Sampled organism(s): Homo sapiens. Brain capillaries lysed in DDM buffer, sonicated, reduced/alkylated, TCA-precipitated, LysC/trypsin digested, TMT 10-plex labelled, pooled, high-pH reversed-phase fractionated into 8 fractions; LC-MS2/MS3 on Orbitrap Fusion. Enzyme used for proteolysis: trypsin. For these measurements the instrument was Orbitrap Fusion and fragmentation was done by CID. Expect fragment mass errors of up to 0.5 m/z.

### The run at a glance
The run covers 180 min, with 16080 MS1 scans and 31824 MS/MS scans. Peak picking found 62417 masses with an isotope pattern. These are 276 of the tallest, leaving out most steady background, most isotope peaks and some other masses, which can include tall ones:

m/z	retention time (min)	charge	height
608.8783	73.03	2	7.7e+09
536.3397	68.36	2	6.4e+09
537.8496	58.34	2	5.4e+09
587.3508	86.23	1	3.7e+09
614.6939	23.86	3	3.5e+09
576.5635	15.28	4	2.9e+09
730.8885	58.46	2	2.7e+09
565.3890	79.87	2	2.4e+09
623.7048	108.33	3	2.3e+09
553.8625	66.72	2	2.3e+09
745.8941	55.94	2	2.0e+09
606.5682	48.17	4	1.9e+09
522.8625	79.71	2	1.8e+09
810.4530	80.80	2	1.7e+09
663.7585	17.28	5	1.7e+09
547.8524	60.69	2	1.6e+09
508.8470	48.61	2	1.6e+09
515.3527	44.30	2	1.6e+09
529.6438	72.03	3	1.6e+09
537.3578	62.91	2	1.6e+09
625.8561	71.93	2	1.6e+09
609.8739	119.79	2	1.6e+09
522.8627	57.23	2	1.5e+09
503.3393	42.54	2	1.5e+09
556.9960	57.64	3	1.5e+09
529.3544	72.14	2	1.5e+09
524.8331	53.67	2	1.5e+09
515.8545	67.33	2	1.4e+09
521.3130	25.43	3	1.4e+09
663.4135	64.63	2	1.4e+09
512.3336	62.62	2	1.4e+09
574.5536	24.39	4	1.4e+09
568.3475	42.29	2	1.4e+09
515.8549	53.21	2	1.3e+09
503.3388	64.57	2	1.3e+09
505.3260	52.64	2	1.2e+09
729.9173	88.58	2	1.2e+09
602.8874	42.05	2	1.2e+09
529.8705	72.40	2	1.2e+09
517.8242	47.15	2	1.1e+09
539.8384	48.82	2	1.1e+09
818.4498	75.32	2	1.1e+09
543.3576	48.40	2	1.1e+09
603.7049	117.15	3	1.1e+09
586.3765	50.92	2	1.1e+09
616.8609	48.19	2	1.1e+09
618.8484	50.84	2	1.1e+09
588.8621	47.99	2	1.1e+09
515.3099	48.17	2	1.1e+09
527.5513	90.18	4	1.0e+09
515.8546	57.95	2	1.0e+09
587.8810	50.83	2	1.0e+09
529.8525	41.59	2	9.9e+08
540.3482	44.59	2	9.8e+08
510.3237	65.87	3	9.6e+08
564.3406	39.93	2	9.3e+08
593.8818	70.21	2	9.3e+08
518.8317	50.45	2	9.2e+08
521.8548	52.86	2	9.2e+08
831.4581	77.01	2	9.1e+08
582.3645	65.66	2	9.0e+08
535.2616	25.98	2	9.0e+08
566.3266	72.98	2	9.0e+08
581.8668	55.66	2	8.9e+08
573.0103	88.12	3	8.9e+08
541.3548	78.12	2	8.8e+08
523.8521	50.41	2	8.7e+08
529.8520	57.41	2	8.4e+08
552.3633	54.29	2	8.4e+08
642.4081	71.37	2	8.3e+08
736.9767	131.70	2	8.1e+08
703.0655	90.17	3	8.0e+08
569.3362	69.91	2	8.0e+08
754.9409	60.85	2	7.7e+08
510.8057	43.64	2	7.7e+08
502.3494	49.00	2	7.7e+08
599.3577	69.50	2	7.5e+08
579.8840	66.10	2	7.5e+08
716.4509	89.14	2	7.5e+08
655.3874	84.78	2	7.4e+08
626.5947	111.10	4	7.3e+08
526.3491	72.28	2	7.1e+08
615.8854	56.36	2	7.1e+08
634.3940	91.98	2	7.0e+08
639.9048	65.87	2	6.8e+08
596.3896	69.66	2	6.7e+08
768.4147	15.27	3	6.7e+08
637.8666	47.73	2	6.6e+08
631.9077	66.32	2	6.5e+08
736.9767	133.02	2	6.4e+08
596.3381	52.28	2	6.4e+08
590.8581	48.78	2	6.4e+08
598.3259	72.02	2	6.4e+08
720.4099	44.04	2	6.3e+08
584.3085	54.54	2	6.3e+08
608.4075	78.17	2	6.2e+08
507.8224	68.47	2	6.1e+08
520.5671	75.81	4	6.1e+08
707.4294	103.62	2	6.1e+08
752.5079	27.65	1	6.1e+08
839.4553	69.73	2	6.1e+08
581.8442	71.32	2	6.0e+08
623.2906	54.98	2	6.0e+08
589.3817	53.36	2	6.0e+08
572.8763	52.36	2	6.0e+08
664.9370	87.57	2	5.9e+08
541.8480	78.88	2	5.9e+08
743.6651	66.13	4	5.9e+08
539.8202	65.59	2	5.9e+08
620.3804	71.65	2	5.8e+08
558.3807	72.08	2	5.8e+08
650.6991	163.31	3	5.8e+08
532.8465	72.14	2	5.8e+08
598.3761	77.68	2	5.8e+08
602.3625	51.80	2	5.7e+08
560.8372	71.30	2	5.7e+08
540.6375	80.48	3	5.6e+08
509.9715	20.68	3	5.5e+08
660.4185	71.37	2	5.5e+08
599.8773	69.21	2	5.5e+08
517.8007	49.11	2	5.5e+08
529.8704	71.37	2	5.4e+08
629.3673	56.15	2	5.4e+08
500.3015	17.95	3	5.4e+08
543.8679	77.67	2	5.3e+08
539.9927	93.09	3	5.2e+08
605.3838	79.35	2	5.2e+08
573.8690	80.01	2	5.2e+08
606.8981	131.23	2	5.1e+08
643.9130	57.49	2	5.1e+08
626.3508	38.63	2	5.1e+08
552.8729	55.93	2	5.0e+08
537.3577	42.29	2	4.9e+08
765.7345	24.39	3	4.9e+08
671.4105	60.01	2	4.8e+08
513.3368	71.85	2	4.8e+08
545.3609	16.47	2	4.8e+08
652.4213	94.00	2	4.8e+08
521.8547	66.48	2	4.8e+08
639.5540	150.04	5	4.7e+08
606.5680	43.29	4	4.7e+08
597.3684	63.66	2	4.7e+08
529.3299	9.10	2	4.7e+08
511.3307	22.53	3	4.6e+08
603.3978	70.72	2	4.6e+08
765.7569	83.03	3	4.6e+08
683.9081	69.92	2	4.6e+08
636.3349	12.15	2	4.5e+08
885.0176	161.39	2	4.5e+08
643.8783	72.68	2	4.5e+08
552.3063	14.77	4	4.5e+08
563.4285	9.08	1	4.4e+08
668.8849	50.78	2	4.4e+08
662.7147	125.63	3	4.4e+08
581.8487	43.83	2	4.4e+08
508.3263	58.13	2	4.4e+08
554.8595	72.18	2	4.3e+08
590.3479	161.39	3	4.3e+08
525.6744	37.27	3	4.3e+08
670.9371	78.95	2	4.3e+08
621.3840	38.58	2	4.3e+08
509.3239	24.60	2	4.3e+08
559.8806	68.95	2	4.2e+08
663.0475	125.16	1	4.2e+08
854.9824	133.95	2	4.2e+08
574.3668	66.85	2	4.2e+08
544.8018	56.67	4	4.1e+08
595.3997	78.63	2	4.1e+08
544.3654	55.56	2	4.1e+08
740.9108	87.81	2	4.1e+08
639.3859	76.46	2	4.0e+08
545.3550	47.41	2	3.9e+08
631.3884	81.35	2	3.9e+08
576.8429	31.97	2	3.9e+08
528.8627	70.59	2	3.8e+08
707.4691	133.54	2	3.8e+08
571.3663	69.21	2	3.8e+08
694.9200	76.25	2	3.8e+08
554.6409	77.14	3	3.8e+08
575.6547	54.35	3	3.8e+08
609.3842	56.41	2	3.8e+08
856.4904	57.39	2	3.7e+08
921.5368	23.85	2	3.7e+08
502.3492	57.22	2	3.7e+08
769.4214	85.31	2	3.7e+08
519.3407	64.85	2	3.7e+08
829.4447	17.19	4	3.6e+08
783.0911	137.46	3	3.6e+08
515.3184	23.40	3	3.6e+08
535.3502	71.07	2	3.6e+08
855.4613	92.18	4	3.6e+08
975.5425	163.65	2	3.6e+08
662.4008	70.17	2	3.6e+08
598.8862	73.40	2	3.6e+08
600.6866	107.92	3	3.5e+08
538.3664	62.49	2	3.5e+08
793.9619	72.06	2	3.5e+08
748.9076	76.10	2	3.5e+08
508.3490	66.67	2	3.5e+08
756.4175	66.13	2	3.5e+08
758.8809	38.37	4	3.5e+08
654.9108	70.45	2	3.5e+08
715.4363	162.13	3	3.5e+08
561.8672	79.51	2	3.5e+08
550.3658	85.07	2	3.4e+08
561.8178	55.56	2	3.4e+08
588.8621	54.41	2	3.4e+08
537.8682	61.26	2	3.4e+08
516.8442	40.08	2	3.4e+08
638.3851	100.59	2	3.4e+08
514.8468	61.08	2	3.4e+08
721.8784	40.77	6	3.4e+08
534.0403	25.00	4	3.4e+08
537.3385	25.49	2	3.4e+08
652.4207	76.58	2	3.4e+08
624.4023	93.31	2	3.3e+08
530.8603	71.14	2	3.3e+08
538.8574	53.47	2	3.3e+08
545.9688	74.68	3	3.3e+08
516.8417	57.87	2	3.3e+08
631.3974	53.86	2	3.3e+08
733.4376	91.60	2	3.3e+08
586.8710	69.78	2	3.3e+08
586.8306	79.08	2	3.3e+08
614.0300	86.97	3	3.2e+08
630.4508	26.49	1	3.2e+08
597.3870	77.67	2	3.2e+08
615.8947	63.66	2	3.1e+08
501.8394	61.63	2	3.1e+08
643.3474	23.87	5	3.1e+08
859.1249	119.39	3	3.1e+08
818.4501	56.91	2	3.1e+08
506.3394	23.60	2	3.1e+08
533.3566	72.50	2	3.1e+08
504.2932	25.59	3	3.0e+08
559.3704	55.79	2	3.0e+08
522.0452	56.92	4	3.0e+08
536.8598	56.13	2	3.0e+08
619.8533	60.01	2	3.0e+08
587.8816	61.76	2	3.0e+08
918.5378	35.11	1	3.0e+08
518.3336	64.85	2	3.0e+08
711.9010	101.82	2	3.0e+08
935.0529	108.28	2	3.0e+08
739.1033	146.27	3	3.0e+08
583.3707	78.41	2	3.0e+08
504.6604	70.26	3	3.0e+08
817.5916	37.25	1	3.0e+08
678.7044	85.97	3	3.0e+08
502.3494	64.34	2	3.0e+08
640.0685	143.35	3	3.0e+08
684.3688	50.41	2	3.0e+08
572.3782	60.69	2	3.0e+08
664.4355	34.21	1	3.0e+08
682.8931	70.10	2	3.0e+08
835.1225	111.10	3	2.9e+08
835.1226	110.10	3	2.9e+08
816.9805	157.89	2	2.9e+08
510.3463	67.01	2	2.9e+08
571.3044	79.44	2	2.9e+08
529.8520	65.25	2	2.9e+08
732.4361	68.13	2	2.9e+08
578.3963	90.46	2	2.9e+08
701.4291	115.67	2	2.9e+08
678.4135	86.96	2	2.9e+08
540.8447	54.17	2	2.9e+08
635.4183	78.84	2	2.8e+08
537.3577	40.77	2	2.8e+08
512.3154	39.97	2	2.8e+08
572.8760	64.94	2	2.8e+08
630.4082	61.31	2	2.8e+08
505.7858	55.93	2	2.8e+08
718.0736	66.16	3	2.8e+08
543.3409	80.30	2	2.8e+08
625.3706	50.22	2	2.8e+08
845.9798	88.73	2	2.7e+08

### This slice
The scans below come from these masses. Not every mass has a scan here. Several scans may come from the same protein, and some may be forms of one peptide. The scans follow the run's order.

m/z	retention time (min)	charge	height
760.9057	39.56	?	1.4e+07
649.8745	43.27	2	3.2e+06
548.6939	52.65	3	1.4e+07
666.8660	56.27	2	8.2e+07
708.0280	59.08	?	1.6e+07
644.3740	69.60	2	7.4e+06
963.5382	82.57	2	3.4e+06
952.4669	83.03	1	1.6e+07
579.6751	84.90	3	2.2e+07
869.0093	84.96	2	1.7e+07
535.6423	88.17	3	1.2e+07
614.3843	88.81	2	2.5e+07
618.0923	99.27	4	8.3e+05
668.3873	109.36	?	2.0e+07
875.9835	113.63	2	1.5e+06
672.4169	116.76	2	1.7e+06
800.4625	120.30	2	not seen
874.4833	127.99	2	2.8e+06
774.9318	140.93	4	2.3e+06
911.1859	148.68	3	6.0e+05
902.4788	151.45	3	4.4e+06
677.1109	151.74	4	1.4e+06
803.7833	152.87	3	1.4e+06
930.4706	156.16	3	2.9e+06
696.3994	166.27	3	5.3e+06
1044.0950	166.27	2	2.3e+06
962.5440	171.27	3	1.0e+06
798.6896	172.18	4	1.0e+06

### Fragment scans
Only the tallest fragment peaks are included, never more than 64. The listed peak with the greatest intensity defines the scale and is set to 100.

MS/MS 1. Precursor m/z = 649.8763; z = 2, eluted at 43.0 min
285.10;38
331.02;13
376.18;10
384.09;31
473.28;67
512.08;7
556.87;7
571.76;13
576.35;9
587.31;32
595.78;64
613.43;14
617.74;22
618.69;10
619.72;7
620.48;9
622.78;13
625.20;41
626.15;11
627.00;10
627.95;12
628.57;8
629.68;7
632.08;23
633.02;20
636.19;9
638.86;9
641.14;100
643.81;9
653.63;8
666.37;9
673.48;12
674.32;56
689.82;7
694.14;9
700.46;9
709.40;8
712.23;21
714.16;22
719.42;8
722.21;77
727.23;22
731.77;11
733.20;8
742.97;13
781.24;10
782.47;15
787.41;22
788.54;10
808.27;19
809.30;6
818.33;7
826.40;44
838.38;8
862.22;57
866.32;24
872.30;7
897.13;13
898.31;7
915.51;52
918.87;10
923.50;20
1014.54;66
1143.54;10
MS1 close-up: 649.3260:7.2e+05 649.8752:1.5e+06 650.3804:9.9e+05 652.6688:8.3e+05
Candidate: FHVQLSNPK[+229.1629]
Match confidence: confident
Other possibilities: none close
Source protein: Integrin beta-4 (ITGB4, P16144)
Peak annotations: 376.18 = y1, 473.28 = y2, 587.31 = y3, 674.32 = y4, 787.41 = y5, 915.51 = y6, 1014.54 = y7, 576.35 = y8 2+, 285.10 = b2, 384.09 = b3, 512.08 = b4, 625.20 = b5, 712.23 = b6, 826.40 = b7, 923.50 = b8, 808.27 = b7-H2O, 641.14 = precursor-H2O 2+, 626.15 = b5 iso1, 788.54 = y5 iso1

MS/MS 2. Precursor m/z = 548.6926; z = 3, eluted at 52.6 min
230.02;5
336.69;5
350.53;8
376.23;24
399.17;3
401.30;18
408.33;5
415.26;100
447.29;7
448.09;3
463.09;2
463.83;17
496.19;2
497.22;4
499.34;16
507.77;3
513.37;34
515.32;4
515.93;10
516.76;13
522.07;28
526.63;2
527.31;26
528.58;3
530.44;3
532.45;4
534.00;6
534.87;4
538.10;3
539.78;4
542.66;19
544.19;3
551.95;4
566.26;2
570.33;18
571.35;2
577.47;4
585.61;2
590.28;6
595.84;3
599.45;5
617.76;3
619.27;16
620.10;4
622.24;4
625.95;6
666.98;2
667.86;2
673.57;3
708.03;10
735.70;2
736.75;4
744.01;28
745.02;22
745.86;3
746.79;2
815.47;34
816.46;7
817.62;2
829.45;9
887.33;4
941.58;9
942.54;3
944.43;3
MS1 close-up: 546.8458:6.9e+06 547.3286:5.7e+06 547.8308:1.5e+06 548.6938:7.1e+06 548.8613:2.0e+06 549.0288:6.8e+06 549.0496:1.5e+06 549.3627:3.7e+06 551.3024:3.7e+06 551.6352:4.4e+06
Candidate: [+229.1629]-K[+229.1629]LEPVATAK[+229.1629]
Match confidence: confident
Other possibilities: none close
Source protein: Tyrosine-protein kinase Fgr (FGR, P09769)
Peak annotations: 376.23 = y1, 447.29 = y2, 619.27 = y4, 815.47 = y6, 408.33 = y6 2+, 944.43 = y7, 829.45 = b3, 415.26 = b3 2+, 513.37 = b5 2+, 599.45 = b7 2+, 463.83 = b4 2+ or y7-H2O 2+, 542.66 = precursor-H2O 3+, 620.10 = y4 iso1, 816.46 = y6 iso1

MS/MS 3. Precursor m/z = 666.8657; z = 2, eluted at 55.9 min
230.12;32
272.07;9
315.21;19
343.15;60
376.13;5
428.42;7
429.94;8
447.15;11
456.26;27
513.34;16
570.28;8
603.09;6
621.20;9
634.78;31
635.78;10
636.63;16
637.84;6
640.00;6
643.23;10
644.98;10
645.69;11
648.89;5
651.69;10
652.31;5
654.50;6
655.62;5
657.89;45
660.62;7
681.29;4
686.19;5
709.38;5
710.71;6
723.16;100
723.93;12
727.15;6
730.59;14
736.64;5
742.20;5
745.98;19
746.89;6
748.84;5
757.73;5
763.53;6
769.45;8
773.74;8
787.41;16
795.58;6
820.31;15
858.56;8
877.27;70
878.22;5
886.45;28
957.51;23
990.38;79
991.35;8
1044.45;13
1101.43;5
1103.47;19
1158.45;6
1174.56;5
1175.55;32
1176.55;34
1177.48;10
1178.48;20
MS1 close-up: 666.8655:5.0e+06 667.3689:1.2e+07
Candidate: [+229.1629]-LLGGC[+57.0215]GVASGGR
Match confidence: confident
Other possibilities: none close
Source protein: Tensin-2 (TNS2, Q63HR2)
Peak annotations: 376.13 = y4, 447.15 = y5, 820.31 = y9, 877.27 = y10, 990.38 = y11, 343.15 = b1, 456.26 = b2, 513.34 = b3, 570.28 = b4, 787.41 = b6, 886.45 = b7, 957.51 = b8, 1044.45 = b9, 1101.43 = b10, 1158.45 = b11, 272.07 = y3-NH3, 769.45 = b6-H2O, 315.21 = a1, 428.42 = a2, 657.89 = precursor-H2O 2+, 878.22 = y10 iso1, 991.35 = y11 iso1

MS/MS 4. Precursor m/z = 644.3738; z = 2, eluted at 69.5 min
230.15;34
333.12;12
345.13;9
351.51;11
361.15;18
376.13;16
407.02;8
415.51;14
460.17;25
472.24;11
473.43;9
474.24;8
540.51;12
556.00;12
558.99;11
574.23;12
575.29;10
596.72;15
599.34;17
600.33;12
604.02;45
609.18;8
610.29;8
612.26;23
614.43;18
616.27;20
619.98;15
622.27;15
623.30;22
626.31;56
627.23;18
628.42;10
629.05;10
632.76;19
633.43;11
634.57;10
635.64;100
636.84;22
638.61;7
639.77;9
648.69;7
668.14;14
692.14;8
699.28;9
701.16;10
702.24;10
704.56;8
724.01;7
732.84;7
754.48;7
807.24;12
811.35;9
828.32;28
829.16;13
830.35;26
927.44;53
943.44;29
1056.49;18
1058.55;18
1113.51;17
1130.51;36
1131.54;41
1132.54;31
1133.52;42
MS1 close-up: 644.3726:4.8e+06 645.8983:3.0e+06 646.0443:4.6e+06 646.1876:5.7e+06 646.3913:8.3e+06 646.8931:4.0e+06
Candidate: [+229.1629]-MVNQQLLGR
Match confidence: confident
Other possibilities: none close
Source protein: P2X purinoceptor 7 (P2RX7, Q99572)
Peak annotations: 345.13 = y3, 230.15 = y4 2+, 828.32 = y7, 927.44 = y8, 361.15 = b1, 460.17 = b2, 574.23 = b3, 702.24 = b4, 830.35 = b5, 943.44 = b6, 1056.49 = b7, 1113.51 = b8, 811.35 = y7-NH3, 333.12 = a1, 635.64 = precursor-H2O 2+, 829.16 = y7 iso1

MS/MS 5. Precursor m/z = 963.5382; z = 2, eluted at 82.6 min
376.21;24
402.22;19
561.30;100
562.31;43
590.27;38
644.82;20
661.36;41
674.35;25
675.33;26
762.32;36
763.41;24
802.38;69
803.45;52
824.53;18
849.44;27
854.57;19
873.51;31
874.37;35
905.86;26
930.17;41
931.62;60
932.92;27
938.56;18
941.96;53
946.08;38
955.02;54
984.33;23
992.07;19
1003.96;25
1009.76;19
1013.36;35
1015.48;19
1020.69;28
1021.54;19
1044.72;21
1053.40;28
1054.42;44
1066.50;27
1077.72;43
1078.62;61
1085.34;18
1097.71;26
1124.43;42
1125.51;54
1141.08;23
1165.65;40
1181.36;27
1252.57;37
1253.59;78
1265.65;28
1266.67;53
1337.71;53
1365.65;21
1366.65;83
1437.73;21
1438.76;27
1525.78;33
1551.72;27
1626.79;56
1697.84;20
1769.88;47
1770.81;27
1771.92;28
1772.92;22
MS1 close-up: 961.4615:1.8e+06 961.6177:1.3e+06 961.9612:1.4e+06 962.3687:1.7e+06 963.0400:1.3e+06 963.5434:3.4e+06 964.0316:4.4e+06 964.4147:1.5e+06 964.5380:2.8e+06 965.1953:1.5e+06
Candidate: [+229.1629]-ATSTATSGFAGAIGQK[+229.1629]
Match confidence: confident
Other possibilities: none close
Source protein: Peroxisomal multifunctional enzyme type 2 (HSD17B4, P51659)
Peak annotations: 376.21 = y1, 561.30 = y3, 674.35 = y4, 802.38 = y6, 873.51 = y7, 1020.69 = y8, 1077.72 = y9, 1265.65 = y11, 1437.73 = y13, 402.22 = b2, 590.27 = b4, 661.36 = b5, 762.32 = b6, 849.44 = b7, 1053.40 = b9, 1124.43 = b10, 1252.57 = b12, 1365.65 = b13, 562.31 = y3 iso1, 1021.54 = y8 iso1

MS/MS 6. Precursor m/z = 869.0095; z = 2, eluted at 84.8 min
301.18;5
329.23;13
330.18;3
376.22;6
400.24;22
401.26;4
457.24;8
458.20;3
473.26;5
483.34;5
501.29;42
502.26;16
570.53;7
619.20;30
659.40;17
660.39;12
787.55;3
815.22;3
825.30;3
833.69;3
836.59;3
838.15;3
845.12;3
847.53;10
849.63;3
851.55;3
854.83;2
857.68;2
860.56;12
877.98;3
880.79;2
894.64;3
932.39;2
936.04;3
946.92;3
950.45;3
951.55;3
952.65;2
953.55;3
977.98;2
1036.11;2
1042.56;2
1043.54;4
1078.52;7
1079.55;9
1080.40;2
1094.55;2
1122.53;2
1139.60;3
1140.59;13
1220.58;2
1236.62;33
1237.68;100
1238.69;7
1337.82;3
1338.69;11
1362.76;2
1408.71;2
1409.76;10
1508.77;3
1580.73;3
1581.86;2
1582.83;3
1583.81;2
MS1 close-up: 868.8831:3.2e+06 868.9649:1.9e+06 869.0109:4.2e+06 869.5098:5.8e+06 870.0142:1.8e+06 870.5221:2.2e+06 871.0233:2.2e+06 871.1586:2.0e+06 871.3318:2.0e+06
Candidate: [+229.1629]-VATPPPSAQPWK[+229.1629]
Match confidence: confident
Other possibilities: none close
Source protein: Tensin-2 (TNS2, Q63HR2)
Peak annotations: 376.22 = y1, 659.40 = y3, 787.55 = y4, 1042.56 = y7, 1139.60 = y8, 1236.62 = y9, 619.20 = y9 2+, 1337.82 = y10, 1408.71 = y11, 329.23 = b1, 400.24 = b2, 501.29 = b3, 950.45 = b8, 1078.52 = b9, 1122.53 = y8-NH3, 483.34 = b3-H2O, 301.18 = a1, 851.55 = a7, 401.26 = b2 iso1, 502.26 = b3 iso1

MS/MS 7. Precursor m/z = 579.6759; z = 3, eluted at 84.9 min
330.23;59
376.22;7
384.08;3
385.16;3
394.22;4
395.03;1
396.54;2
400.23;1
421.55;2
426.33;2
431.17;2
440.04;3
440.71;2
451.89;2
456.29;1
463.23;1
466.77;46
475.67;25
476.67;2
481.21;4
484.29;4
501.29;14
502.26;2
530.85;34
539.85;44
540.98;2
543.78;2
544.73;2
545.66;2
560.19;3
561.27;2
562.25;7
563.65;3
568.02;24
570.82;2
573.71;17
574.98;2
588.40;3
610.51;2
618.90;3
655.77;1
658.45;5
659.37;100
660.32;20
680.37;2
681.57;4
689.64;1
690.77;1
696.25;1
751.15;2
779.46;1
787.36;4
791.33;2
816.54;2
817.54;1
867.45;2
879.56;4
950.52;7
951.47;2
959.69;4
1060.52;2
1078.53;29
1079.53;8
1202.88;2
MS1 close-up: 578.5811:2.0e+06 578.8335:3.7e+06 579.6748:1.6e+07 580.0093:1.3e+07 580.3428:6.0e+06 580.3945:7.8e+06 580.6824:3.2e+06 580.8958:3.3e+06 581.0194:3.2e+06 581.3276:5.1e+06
Same neutral mass as scan 6, in a different charge state and at about the same time. Shared peaks include scan 6's b3, b8, b9, y1, y3, y4 and y9 2+.
Candidate: [+229.1629]-VATPPPSAQPWK[+229.1629]
Match confidence: confident
Other possibilities: none close
Source protein: Tensin-2 (TNS2, Q63HR2)
Peak annotations: 376.22 = y1, 562.25 = y2, 659.37 = y3, 330.23 = y3 2+, 787.36 = y4, 394.22 = y4 2+, 618.90 = y9 2+, 501.29 = b3, 879.56 = b7, 950.52 = b8, 475.67 = b8 2+, 1078.53 = b9, 539.85 = b9 2+, 588.40 = b10 2+, 681.57 = b11 2+, 466.77 = b8-H2O 2+, 530.85 = b9-H2O 2+, 573.71 = precursor-H2O 3+, 502.26 = b3 iso1, 660.32 = y3 iso1, 951.47 = b8 iso1, 1079.53 = b9 iso1

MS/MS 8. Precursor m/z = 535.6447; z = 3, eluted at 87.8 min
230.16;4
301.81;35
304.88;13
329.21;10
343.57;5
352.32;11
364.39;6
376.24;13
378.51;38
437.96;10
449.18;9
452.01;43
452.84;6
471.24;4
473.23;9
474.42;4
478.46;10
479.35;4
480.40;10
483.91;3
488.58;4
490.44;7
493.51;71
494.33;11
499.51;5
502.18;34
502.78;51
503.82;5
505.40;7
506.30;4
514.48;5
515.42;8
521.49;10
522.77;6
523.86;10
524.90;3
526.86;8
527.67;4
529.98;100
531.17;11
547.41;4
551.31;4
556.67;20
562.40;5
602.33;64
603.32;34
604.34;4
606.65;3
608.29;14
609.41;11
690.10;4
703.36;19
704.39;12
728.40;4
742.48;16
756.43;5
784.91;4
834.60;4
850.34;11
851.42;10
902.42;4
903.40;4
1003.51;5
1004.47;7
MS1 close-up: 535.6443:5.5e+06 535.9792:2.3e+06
Candidate: [+229.1629]-LQHFFTPEK[+229.1629]
Match confidence: confident
Other possibilities: none close
Source protein: Rho guanine nucleotide exchange factor 10 (ARHGEF10, O15013)
Peak annotations: 376.24 = y1, 505.40 = y2, 602.33 = y3, 301.81 = y3 2+, 703.36 = y4, 352.32 = y4 2+, 850.34 = y5, 471.24 = b2, 608.29 = b3, 304.88 = b3 2+, 378.51 = b4 2+, 902.42 = b5, 452.01 = b5 2+, 1003.51 = b6, 502.78 = b6 2+, 493.51 = b6-H2O 2+, 529.98 = precursor-H2O 3+

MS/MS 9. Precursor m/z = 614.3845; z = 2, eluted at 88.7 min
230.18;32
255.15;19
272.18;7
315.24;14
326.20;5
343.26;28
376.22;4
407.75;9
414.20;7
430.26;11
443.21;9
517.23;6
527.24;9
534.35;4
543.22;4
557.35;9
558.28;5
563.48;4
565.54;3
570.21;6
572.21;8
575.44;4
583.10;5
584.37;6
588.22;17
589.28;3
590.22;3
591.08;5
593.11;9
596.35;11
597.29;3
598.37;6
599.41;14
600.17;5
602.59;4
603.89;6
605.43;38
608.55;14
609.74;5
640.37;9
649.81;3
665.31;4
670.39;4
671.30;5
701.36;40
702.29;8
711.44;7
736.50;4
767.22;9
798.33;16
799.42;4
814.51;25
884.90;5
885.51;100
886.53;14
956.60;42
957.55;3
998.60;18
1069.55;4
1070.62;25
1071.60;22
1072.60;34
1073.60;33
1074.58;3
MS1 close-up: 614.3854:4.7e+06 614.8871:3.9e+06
Candidate: [+229.1629]-LSSAIIAAPR
Match confidence: confident
Other possibilities: none close
Source protein: Neurocan core protein (NCAN, O14594)
Peak annotations: 272.18 = y2, 414.20 = y4, 527.24 = y5, 640.37 = y6, 711.44 = y7, 798.33 = y8, 885.51 = y9, 443.21 = y9 2+, 430.26 = b2, 517.23 = b3, 588.22 = b4, 701.36 = b5, 814.51 = b6, 956.60 = b8, 255.15 = y2-NH3, 326.20 = y3-NH3, 315.24 = a1, 343.26 = b1 or y3, 605.43 = precursor-H2O 2+, 589.28 = b4 iso1, 702.29 = b5 iso1, 799.42 = y8 iso1, 886.53 = y9 iso1, 957.55 = b8 iso1

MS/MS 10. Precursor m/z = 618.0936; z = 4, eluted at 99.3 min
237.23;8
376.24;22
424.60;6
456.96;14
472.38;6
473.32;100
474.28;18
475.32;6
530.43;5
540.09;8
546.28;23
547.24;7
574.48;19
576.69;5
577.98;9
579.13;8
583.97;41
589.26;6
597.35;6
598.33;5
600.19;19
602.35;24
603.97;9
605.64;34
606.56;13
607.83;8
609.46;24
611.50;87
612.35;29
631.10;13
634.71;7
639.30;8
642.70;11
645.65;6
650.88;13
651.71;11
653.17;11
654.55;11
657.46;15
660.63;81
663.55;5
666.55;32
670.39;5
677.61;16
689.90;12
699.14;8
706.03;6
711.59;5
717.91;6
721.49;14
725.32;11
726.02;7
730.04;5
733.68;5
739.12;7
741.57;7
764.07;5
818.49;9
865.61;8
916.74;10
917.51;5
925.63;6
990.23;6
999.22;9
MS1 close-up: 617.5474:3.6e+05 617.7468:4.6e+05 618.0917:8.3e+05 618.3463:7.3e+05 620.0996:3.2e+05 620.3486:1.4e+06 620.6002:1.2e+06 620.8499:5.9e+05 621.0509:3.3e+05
Candidate: [+229.1629]-VQFHTC[+57.0215]TIHGPQLTFPK[+229.1629]
Match confidence: confident
Other possibilities: none close
Source protein: Tensin-2 (TNS2, Q63HR2)
Peak annotations: 376.24 = y1, 473.32 = y2, 237.23 = y2 2+, 721.49 = y4, 530.43 = y7 2+, 741.57 = b4, 677.61 = b9 2+, 706.03 = b10 2+, 818.49 = b12 2+, 546.28 = b12 3+, 583.97 = b13 3+, 925.63 = b14 2+, 999.22 = b15 2+, 666.55 = b15 3+, 602.35 = y3-H2O, 474.28 = y2 iso1

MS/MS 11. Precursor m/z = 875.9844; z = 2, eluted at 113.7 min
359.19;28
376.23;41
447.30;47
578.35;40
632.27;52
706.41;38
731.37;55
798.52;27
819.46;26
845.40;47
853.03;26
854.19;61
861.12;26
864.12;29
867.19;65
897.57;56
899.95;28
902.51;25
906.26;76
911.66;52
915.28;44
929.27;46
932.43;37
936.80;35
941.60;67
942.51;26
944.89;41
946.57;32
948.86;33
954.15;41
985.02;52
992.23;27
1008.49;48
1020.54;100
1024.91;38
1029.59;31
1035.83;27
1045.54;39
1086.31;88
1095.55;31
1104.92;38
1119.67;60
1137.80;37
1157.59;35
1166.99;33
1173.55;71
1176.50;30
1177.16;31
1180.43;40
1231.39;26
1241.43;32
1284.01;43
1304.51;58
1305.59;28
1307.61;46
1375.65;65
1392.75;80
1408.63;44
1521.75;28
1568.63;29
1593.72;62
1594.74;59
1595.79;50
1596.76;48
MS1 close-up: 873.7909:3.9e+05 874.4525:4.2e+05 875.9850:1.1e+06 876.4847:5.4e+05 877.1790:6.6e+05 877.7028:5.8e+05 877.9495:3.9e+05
Candidate: [+229.1629]-ESWVNSLQMAK[+229.1629]
Match confidence: confident
Other possibilities: none close
Source protein: Rho guanine nucleotide exchange factor 10 (ARHGEF10, O15013)
Peak annotations: 376.23 = y1, 447.30 = y2, 578.35 = y3, 706.41 = y4, 819.46 = y5, 1020.54 = y7, 1119.67 = y8, 1392.75 = y10, 359.19 = b1, 632.27 = b3, 731.37 = b4, 845.40 = b5, 932.43 = b6, 1045.54 = b7, 1173.55 = b8, 1375.65 = b10, 867.19 = precursor-H2O 2+

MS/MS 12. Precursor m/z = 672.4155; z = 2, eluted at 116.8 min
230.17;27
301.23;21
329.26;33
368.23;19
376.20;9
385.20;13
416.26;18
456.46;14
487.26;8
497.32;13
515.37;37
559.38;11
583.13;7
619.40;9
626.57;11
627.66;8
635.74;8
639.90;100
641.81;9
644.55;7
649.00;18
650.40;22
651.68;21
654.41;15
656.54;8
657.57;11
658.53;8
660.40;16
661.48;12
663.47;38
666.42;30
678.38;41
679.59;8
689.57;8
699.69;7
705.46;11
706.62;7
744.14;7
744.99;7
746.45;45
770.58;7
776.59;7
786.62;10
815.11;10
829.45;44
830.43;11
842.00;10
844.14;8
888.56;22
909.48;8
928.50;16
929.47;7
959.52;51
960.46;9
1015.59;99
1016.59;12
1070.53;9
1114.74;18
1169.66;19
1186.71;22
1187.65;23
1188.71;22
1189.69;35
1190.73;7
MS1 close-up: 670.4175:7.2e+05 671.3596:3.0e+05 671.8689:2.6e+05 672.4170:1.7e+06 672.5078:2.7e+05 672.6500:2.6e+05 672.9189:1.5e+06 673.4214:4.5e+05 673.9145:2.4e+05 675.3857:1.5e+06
Candidate: [+229.1629]-VSVYPLAPLR
Match confidence: confident
Other possibilities: none close
Source protein: Nuclear exosome regulator NRDE2 (NRDE2, Q9H7Z3)
Peak annotations: 385.20 = y3, 666.42 = y6, 829.45 = y7, 928.50 = y8, 1015.59 = y9, 329.26 = b1, 416.26 = b2, 515.37 = b3, 678.38 = b4, 888.56 = b6, 959.52 = b7, 1169.66 = b9, 368.23 = y3-NH3, 497.32 = b3-H2O, 660.40 = b4-H2O, 301.23 = a1, 487.26 = a3, 650.40 = a4, 663.47 = precursor-H2O 2+, 830.43 = y7 iso1, 929.47 = y8 iso1, 960.46 = b7 iso1, 1016.59 = y9 iso1

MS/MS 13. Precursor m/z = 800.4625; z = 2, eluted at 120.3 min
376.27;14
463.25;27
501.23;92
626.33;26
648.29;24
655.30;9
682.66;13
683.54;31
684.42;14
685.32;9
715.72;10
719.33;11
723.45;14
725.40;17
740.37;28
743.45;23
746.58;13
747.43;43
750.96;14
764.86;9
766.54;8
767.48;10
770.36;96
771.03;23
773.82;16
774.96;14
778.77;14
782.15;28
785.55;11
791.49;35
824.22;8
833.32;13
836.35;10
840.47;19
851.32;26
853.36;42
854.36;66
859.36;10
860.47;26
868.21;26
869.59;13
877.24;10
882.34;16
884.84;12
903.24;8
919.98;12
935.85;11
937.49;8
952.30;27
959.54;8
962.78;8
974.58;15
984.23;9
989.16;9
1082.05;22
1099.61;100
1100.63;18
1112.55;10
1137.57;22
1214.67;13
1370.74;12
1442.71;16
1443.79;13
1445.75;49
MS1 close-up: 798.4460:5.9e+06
Candidate: [+229.1629]-GVDFVLNYSK[+229.1629]
Match confidence: confident
Other possibilities: none close
Source protein: Polyunsaturated fatty acid 5-lipoxygenase (ALOX5, P09917)
Peak annotations: 376.27 = y1, 463.25 = y2, 626.33 = y3, 740.37 = y4, 853.36 = y5, 1099.61 = y7, 1214.67 = y8, 501.23 = b3, 648.29 = b4, 747.43 = b5, 860.47 = b6, 974.58 = b7, 1137.57 = b8, 791.49 = precursor-H2O 2+, 1100.63 = y7 iso1

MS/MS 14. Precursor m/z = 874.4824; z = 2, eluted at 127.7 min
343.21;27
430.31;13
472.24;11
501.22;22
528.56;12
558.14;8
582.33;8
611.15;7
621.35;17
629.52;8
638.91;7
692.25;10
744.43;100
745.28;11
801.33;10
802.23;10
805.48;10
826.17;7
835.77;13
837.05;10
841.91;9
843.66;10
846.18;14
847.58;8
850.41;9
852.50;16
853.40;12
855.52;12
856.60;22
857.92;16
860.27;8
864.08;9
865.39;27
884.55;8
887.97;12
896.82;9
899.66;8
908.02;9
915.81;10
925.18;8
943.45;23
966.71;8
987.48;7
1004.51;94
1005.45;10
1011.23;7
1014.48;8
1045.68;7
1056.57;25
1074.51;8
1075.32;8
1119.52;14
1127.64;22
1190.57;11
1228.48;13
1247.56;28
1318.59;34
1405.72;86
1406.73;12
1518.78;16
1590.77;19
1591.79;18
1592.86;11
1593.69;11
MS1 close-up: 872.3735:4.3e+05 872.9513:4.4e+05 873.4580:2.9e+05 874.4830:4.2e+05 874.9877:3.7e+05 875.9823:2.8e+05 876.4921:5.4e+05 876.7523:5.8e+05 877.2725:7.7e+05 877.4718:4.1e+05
Candidate: [+229.1629]-ISAGADQALATLTMR
Match confidence: confident
Other possibilities: none close
Source protein: Tensin-2 (TNS2, Q63HR2)
Peak annotations: 621.35 = y5, 692.25 = y6, 805.48 = y7, 1004.51 = y9, 1119.52 = y10, 1190.57 = y11, 1247.56 = y12, 1318.59 = y13, 1405.72 = y14, 343.21 = b1, 430.31 = b2, 501.22 = b3, 558.14 = b4, 629.52 = b5, 744.43 = b6, 943.45 = b8, 1056.57 = b9, 1127.64 = b10, 1228.48 = b11, 987.48 = y9-NH3, 611.15 = b5-H2O, 855.52 = b7-NH3, 865.39 = precursor-H2O 2+, 745.28 = b6 iso1, 1005.45 = y9 iso1, 1406.73 = y14 iso1

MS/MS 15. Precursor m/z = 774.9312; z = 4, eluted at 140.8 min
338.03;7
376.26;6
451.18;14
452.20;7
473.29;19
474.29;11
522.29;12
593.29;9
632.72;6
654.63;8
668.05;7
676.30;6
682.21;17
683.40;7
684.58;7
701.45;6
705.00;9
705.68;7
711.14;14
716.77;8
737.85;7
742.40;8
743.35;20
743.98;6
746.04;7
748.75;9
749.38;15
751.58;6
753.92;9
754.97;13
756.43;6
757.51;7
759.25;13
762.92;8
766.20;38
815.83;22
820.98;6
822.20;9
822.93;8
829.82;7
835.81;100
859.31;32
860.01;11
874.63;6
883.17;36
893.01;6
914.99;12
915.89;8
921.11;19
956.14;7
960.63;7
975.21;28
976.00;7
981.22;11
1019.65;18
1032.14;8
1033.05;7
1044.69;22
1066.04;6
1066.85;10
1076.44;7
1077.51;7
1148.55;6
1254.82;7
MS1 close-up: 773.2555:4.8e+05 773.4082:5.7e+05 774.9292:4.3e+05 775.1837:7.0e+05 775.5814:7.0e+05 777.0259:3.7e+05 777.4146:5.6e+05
Candidate: [+229.1629]-VAVAIPN[+0.9840]RPPDAVLTDTTSLNQAALYR
Match confidence: possible
Other possibilities: [+229.1629]-VAVAIPNRPPDAVLTDTTSLNQAALYR with an M+1 precursor (unlikely)
Source protein: Peroxisomal multifunctional enzyme type 2 (HSD17B4, P51659), if the peptide is right
Peak annotations (best match): 338.03 = y2, 451.18 = y3, 522.29 = y4, 593.29 = y5, 975.21 = y18 2+, 1148.55 = b9, 716.77 = b12 2+, 766.20 = b13 2+, 822.93 = b14 2+, 981.22 = b17 2+, 860.01 = y16-H2O 2+, 835.81 = y7 or b22 3+

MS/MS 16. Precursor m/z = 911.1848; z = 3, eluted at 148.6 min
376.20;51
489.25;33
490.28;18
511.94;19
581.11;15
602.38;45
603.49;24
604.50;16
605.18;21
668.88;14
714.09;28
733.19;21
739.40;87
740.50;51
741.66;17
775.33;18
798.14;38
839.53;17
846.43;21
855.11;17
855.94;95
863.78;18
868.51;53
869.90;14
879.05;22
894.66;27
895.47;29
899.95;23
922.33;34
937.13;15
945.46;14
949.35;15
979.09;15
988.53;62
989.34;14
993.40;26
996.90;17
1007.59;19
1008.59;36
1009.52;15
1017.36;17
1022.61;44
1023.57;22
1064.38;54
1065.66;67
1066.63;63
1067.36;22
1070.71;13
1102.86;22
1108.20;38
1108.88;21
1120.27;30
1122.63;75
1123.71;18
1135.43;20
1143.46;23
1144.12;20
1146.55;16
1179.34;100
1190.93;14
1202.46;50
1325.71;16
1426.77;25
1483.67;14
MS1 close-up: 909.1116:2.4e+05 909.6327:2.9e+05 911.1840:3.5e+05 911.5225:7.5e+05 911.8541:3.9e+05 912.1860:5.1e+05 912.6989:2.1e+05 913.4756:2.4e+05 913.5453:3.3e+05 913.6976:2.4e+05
Candidate: [+229.1629]-LTESSPYGPYTGQVLAVHILK[+229.1629]
Match confidence: probable
Other possibilities: none close
Source protein: Nuclear exosome regulator NRDE2 (NRDE2, Q9H7Z3)
Peak annotations: 376.20 = y1, 489.25 = y2, 602.38 = y3, 739.40 = y4, 1022.61 = y7, 511.94 = y7 2+, 993.40 = y16 2+, 1007.59 = b7, 1064.38 = b8, 996.90 = b17 2+, 1065.66 = b18 2+, 1143.46 = b9-H2O, 846.43 = b14-H2O 2+, 740.50 = y4 iso1, 1023.57 = y7 iso1

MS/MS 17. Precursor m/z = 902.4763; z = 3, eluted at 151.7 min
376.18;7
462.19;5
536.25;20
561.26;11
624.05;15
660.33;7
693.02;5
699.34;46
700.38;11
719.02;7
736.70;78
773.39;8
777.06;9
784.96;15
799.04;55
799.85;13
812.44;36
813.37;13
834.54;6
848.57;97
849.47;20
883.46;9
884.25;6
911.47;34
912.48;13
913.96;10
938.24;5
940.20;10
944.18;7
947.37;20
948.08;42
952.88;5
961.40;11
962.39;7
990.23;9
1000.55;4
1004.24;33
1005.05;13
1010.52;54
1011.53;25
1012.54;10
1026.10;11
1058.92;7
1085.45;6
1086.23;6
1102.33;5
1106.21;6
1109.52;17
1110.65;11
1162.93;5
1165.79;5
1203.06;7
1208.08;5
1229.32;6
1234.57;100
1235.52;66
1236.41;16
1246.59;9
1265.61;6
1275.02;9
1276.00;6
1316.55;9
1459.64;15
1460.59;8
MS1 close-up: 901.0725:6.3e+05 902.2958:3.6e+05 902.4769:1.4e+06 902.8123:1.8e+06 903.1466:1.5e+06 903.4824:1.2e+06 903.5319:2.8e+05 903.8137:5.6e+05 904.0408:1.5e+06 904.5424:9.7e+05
Candidate: [+229.1629]-AMETWLSADPQHVVVLYC[+57.0215]K[+229.1629]
Match confidence: confident
Other possibilities: none close
Source protein: Tensin-2 (TNS2, Q63HR2)
Peak annotations: 376.18 = y1, 536.25 = y2, 699.34 = y3, 812.44 = y4, 911.47 = y5, 1010.52 = y6, 1109.52 = y7, 1246.59 = y8, 624.05 = y8 2+, 736.70 = y10 2+, 1203.06 = y18 2+, 561.26 = b3, 961.40 = b6, 1234.57 = b9, 1459.64 = b11, 799.04 = b12 2+, 848.57 = b13 2+, 947.37 = b15 2+, 1004.24 = b16 2+, 1085.45 = b17 2+, 1165.79 = b18 2+, 784.96 = y11-H2O 2+, 700.38 = y3 iso1, 813.37 = y4 iso1, 912.48 = y5 iso1, 962.39 = b6 iso1, 1011.53 = y6 iso1, 1110.65 = y7 iso1, 1235.52 = b9 iso1, 1460.59 = b11 iso1

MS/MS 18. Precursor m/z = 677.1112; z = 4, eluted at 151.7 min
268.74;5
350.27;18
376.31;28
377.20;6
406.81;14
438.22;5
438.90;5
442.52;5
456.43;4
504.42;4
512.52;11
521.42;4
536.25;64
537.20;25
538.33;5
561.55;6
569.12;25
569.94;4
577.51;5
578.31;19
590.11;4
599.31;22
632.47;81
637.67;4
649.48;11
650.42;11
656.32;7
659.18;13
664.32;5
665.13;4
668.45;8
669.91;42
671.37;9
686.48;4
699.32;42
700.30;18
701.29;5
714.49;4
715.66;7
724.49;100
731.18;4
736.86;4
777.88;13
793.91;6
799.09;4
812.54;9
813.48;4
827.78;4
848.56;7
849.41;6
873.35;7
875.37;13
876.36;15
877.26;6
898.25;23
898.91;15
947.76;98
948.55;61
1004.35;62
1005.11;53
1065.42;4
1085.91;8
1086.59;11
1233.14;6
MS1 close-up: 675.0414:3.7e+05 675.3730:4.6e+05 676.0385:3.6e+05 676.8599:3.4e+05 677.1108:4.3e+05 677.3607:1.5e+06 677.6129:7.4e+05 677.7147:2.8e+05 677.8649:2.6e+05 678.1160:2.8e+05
Same neutral mass as scan 17, at another charge and at about the same time. Recurring here: scan 17's b12 2+, b15 2+, b16 2+, y1, y2, y3 and y4.
Candidate: [+229.1629]-AMETWLSADPQHVVVLYC[+57.0215]K[+229.1629]
Match confidence: confident
Other possibilities: none close
Source protein: Tensin-2 (TNS2, Q63HR2)
Peak annotations: 376.31 = y1, 536.25 = y2, 268.74 = y2 2+, 699.32 = y3, 350.27 = y3 2+, 812.54 = y4, 406.81 = y4 2+, 456.43 = y5 2+, 793.91 = y11 2+, 799.09 = b12 2+, 898.25 = b14 2+, 947.76 = b15 2+, 1004.35 = b16 2+, 377.20 = y1 iso1, 537.20 = y2 iso1, 700.30 = y3 iso1, 813.48 = y4 iso1

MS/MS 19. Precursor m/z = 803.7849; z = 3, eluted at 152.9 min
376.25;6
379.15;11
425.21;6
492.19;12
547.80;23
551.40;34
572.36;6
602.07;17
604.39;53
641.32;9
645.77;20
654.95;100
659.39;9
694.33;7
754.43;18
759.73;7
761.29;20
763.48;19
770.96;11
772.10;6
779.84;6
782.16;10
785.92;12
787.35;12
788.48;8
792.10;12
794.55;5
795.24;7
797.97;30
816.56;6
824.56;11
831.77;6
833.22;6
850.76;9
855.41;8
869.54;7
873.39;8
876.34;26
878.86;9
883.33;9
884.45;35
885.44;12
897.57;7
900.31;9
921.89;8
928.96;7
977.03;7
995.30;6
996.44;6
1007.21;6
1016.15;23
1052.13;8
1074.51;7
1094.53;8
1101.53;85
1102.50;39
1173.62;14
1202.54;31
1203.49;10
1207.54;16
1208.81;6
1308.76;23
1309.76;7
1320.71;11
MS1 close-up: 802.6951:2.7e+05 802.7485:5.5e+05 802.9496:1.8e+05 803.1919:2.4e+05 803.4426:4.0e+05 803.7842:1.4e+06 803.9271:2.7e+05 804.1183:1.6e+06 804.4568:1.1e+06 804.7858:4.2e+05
Candidate: [+229.1629]-AGTLSPQPLLTPQDPTALGFR
Match confidence: confident
Other possibilities: none close
Source protein: Purkinje cell protein 2 homolog (PCP2, Q8IVA1)
Peak annotations: 379.15 = y3, 492.19 = y4, 761.29 = y7, 876.34 = y8, 1101.53 = y10, 551.40 = y10 2+, 1202.54 = y11, 602.07 = y11 2+, 763.48 = y14 2+, 572.36 = b4, 659.39 = b5, 884.45 = b7, 1094.53 = b9, 1207.54 = b10, 604.39 = b10 2+, 1308.76 = b11, 654.95 = b11 2+, 873.39 = b15 2+, 1016.15 = b18 2+, 754.43 = y14-H2O 2+, 641.32 = b5-H2O, 645.77 = b11-H2O 2+, 694.33 = b12-H2O 2+, 1007.21 = b18-H2O 2+, 797.97 = precursor-H2O 3+, 885.44 = b7 iso1, 1102.50 = y10 iso1, 1203.49 = y11 iso1, 1309.76 = b11 iso1

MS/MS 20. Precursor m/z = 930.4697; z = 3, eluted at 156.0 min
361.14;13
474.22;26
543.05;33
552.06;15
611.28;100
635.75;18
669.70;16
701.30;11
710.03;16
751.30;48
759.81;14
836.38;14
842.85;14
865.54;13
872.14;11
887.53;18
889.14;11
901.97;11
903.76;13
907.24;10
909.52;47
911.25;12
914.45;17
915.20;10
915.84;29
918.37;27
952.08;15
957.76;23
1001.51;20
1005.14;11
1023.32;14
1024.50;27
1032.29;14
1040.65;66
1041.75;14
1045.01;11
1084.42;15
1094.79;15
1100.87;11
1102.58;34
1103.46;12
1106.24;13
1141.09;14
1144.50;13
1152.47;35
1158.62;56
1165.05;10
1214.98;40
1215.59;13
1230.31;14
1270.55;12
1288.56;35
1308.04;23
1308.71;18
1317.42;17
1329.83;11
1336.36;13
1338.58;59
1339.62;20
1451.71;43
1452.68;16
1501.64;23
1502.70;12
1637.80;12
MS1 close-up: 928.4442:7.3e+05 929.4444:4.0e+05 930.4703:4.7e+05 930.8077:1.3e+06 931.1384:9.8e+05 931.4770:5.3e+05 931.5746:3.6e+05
Candidate: [+229.1629]-TLVGTWNTWYGEQDQAVHLWR
Match confidence: confident
Other possibilities: none close
Source protein: Protein NipSnap homolog 2 (NIPSNAP2, O75323)
Peak annotations: 361.14 = y2, 474.22 = y3, 611.28 = y4, 909.52 = y7, 1024.50 = y8, 1152.47 = y9, 1338.58 = y11, 669.70 = y11 2+, 1501.64 = y12, 751.30 = y12 2+, 952.08 = y15 2+, 1045.01 = y16 2+, 1230.31 = y20 2+, 701.30 = b5, 887.53 = b6, 1001.51 = b7, 1102.58 = b8, 1288.56 = b9, 1451.71 = b10, 1637.80 = b12, 1005.14 = b15 2+, 1040.65 = b16 2+, 1158.62 = b18 2+, 1214.98 = b19 2+, 1308.04 = b20 2+, 1270.55 = b9-H2O, 1103.46 = b8 iso1, 1339.62 = y11 iso1, 1452.68 = b10 iso1, 1502.70 = y12 iso1

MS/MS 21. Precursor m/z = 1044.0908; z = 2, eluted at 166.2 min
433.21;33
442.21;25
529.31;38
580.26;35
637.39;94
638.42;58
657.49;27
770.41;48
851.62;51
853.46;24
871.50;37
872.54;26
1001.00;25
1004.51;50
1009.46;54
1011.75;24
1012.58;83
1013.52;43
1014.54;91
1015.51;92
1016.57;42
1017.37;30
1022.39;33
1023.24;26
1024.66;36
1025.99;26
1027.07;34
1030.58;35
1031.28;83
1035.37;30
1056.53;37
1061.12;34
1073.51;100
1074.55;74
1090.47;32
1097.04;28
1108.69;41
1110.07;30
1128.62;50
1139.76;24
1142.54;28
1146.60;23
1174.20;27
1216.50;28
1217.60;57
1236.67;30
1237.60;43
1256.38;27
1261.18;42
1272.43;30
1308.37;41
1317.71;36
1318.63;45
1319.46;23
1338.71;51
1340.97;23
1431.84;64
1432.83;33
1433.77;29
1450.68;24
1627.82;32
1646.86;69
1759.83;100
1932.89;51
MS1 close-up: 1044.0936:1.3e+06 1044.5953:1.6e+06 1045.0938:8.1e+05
Candidate: [+229.1629]-VLSQLTSDYTIGFGK[+229.1629]
Match confidence: confident
Other possibilities: none close
Source protein: Integrin beta-4 (ITGB4, P16144)
Peak annotations: 433.21 = y2, 580.26 = y3, 637.39 = y4, 851.62 = y6, 1014.54 = y7, 1216.50 = y9, 1317.71 = y10, 442.21 = b2, 529.31 = b3, 657.49 = b4, 770.41 = b5, 871.50 = b6, 1073.51 = b8, 1236.67 = b9, 1450.68 = b11, 853.46 = b6-H2O, 1035.37 = precursor-H2O 2+, 872.54 = b6 iso1, 1074.55 = b8 iso1

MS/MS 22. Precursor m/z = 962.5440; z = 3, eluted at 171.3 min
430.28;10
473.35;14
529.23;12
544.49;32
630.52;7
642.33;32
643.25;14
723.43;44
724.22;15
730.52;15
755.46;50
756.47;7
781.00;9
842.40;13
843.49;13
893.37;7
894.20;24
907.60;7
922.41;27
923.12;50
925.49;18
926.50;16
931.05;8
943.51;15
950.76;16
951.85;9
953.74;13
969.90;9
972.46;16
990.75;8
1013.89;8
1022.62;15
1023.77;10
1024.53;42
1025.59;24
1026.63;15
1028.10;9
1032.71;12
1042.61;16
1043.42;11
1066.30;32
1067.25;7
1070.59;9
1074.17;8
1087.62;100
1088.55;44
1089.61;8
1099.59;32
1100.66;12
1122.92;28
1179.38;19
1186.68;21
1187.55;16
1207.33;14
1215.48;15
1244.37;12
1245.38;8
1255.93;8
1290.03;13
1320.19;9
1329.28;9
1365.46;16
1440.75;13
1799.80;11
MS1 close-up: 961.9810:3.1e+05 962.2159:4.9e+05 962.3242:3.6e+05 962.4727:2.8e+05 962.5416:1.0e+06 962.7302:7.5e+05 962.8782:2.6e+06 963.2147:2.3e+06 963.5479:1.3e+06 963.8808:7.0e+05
Candidate: [+229.1629]-AEVLISTVGPEDC[+57.0215]VVPFLTRPK[+229.1629]
Match confidence: confident
Other possibilities: none close
Source protein: Methionine--tRNA ligase, cytoplasmic (MARS1, P56192)
Peak annotations: 473.35 = y2, 730.52 = y4, 843.49 = y5, 990.75 = y6, 1087.62 = y7, 544.49 = y7 2+, 1186.68 = y8, 723.43 = y10 2+, 781.00 = y11 2+, 894.20 = y13 2+, 922.41 = y14 2+, 972.46 = y15 2+, 1022.62 = y16 2+, 1066.30 = y17 2+, 1122.92 = y18 2+, 1179.38 = y19 2+, 430.28 = b2, 529.23 = b3, 642.33 = b4, 755.46 = b5, 842.40 = b6, 943.51 = b7, 1042.61 = b8, 1099.59 = b9, 1440.75 = b12, 1207.33 = b20 2+, 1255.93 = b21 2+, 1070.59 = y7-NH3, 925.49 = b7-H2O, 1024.53 = b8-H2O, 643.25 = b4 iso1, 756.47 = b5 iso1, 1025.59 = b8-H2O iso1, 1043.42 = b8 iso1, 1088.55 = y7 iso1, 1100.66 = b9 iso1, 1187.55 = y8 iso1

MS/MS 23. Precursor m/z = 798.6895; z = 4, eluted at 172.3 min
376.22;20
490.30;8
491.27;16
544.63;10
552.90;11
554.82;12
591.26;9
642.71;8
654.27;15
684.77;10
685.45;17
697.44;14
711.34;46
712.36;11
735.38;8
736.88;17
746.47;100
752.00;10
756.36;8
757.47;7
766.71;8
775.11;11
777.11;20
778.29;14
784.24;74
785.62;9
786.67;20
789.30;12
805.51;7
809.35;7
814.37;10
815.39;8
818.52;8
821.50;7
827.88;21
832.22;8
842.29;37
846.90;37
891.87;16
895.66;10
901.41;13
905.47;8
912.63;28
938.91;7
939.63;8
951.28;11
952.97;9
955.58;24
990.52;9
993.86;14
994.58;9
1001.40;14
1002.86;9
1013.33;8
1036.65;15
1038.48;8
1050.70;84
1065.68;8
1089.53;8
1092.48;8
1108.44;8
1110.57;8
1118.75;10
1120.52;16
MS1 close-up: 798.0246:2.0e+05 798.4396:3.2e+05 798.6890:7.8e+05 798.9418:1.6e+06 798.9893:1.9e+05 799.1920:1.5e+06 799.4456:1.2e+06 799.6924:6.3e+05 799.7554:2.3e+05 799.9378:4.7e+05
Candidate: [+229.1629]-SLLVNPVLFPNREDYIHLMGYDK[+229.1629]
Match confidence: confident
Other possibilities: none close
Source protein: Transmembrane protein 70, mitochondrial (TMEM70, Q9BUB7)
Peak annotations: 376.22 = y1, 491.27 = y2, 654.27 = y3, 711.34 = y4, 842.29 = y5, 955.58 = y6, 1092.48 = y7, 990.52 = y14 2+, 1120.52 = y16 2+, 756.36 = b5, 1065.68 = b8, 912.63 = b14 2+, 1050.70 = b16 2+, 746.47 = b17 3+, 784.24 = b18 3+, 846.90 = b20 3+

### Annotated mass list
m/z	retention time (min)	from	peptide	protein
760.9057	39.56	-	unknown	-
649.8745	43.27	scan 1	FHVQLSNPK[+229.1629]	ITGB4
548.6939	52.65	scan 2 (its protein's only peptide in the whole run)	[+229.1629]-K[+229.1629]LEPVATAK[+229.1629]	FGR (rests on one peptide)
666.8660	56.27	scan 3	[+229.1629]-LLGGC[+57.0215]GVASGGR	TNS2
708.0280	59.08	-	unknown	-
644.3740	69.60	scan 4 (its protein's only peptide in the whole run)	[+229.1629]-MVNQQLLGR	P2RX7 (rests on one peptide)
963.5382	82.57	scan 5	[+229.1629]-ATSTATSGFAGAIGQK[+229.1629]	HSD17B4
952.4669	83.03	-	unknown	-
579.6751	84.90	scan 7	[+229.1629]-VATPPPSAQPWK[+229.1629]	TNS2
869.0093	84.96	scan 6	[+229.1629]-VATPPPSAQPWK[+229.1629]	TNS2
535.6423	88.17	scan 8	[+229.1629]-LQHFFTPEK[+229.1629]	ARHGEF10
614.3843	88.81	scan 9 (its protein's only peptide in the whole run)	[+229.1629]-LSSAIIAAPR	NCAN (rests on one peptide)
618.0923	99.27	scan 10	[+229.1629]-VQFHTC[+57.0215]TIHGPQLTFPK[+229.1629]	TNS2
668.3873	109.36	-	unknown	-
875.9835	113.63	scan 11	[+229.1629]-ESWVNSLQMAK[+229.1629]	ARHGEF10
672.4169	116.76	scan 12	[+229.1629]-VSVYPLAPLR	NRDE2
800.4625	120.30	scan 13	[+229.1629]-GVDFVLNYSK[+229.1629]	ALOX5
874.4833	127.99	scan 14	[+229.1629]-ISAGADQALATLTMR	TNS2
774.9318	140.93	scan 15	[+229.1629]-VAVAIPN[+0.9840]RPPDAVLTDTTSLNQAALYR (only a guess)	HSD17B4, if the peptide is right
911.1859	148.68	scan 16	[+229.1629]-LTESSPYGPYTGQVLAVHILK[+229.1629]	NRDE2
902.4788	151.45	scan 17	[+229.1629]-AMETWLSADPQHVVVLYC[+57.0215]K[+229.1629]	TNS2
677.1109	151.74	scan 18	[+229.1629]-AMETWLSADPQHVVVLYC[+57.0215]K[+229.1629]	TNS2
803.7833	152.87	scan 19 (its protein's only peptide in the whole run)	[+229.1629]-AGTLSPQPLLTPQDPTALGFR	PCP2 (rests on one peptide)
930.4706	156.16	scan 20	[+229.1629]-TLVGTWNTWYGEQDQAVHLWR	NIPSNAP2
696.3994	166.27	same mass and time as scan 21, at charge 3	[+229.1629]-VLSQLTSDYTIGFGK[+229.1629]	ITGB4
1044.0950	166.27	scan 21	[+229.1629]-VLSQLTSDYTIGFGK[+229.1629]	ITGB4
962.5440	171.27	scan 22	[+229.1629]-AEVLISTVGPEDC[+57.0215]VVPFLTRPK[+229.1629]	MARS1
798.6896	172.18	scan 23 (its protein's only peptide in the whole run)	[+229.1629]-SLLVNPVLFPNREDYIHLMGYDK[+229.1629]	TMEM70 (rests on one peptide)

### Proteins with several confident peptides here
- Scans 1 and 21: 2 peptides of Integrin beta-4 (ITGB4, P16144). These scans cover residues 159-173 and 1079-1087 of its 1822 residues.
- Scans 3, 6, 7, 10, 14, 17 and 18: 5 peptides of Tensin-2 (TNS2, Q63HR2). These scans cover residues 214-232, 251-265, 384-400, 544-555 and 1180-1191 of its 1409 residues.
- Scans 8 and 11: 2 peptides of Rho guanine nucleotide exchange factor 10 (ARHGEF10, O15013). These scans cover residues 841-851 and 1014-1022 of its 1369 residues.
- Scans 12 and 16: 2 peptides of Nuclear exosome regulator NRDE2 (NRDE2, Q9H7Z3). These scans cover residues 853-873 and 975-984 of its 1164 residues.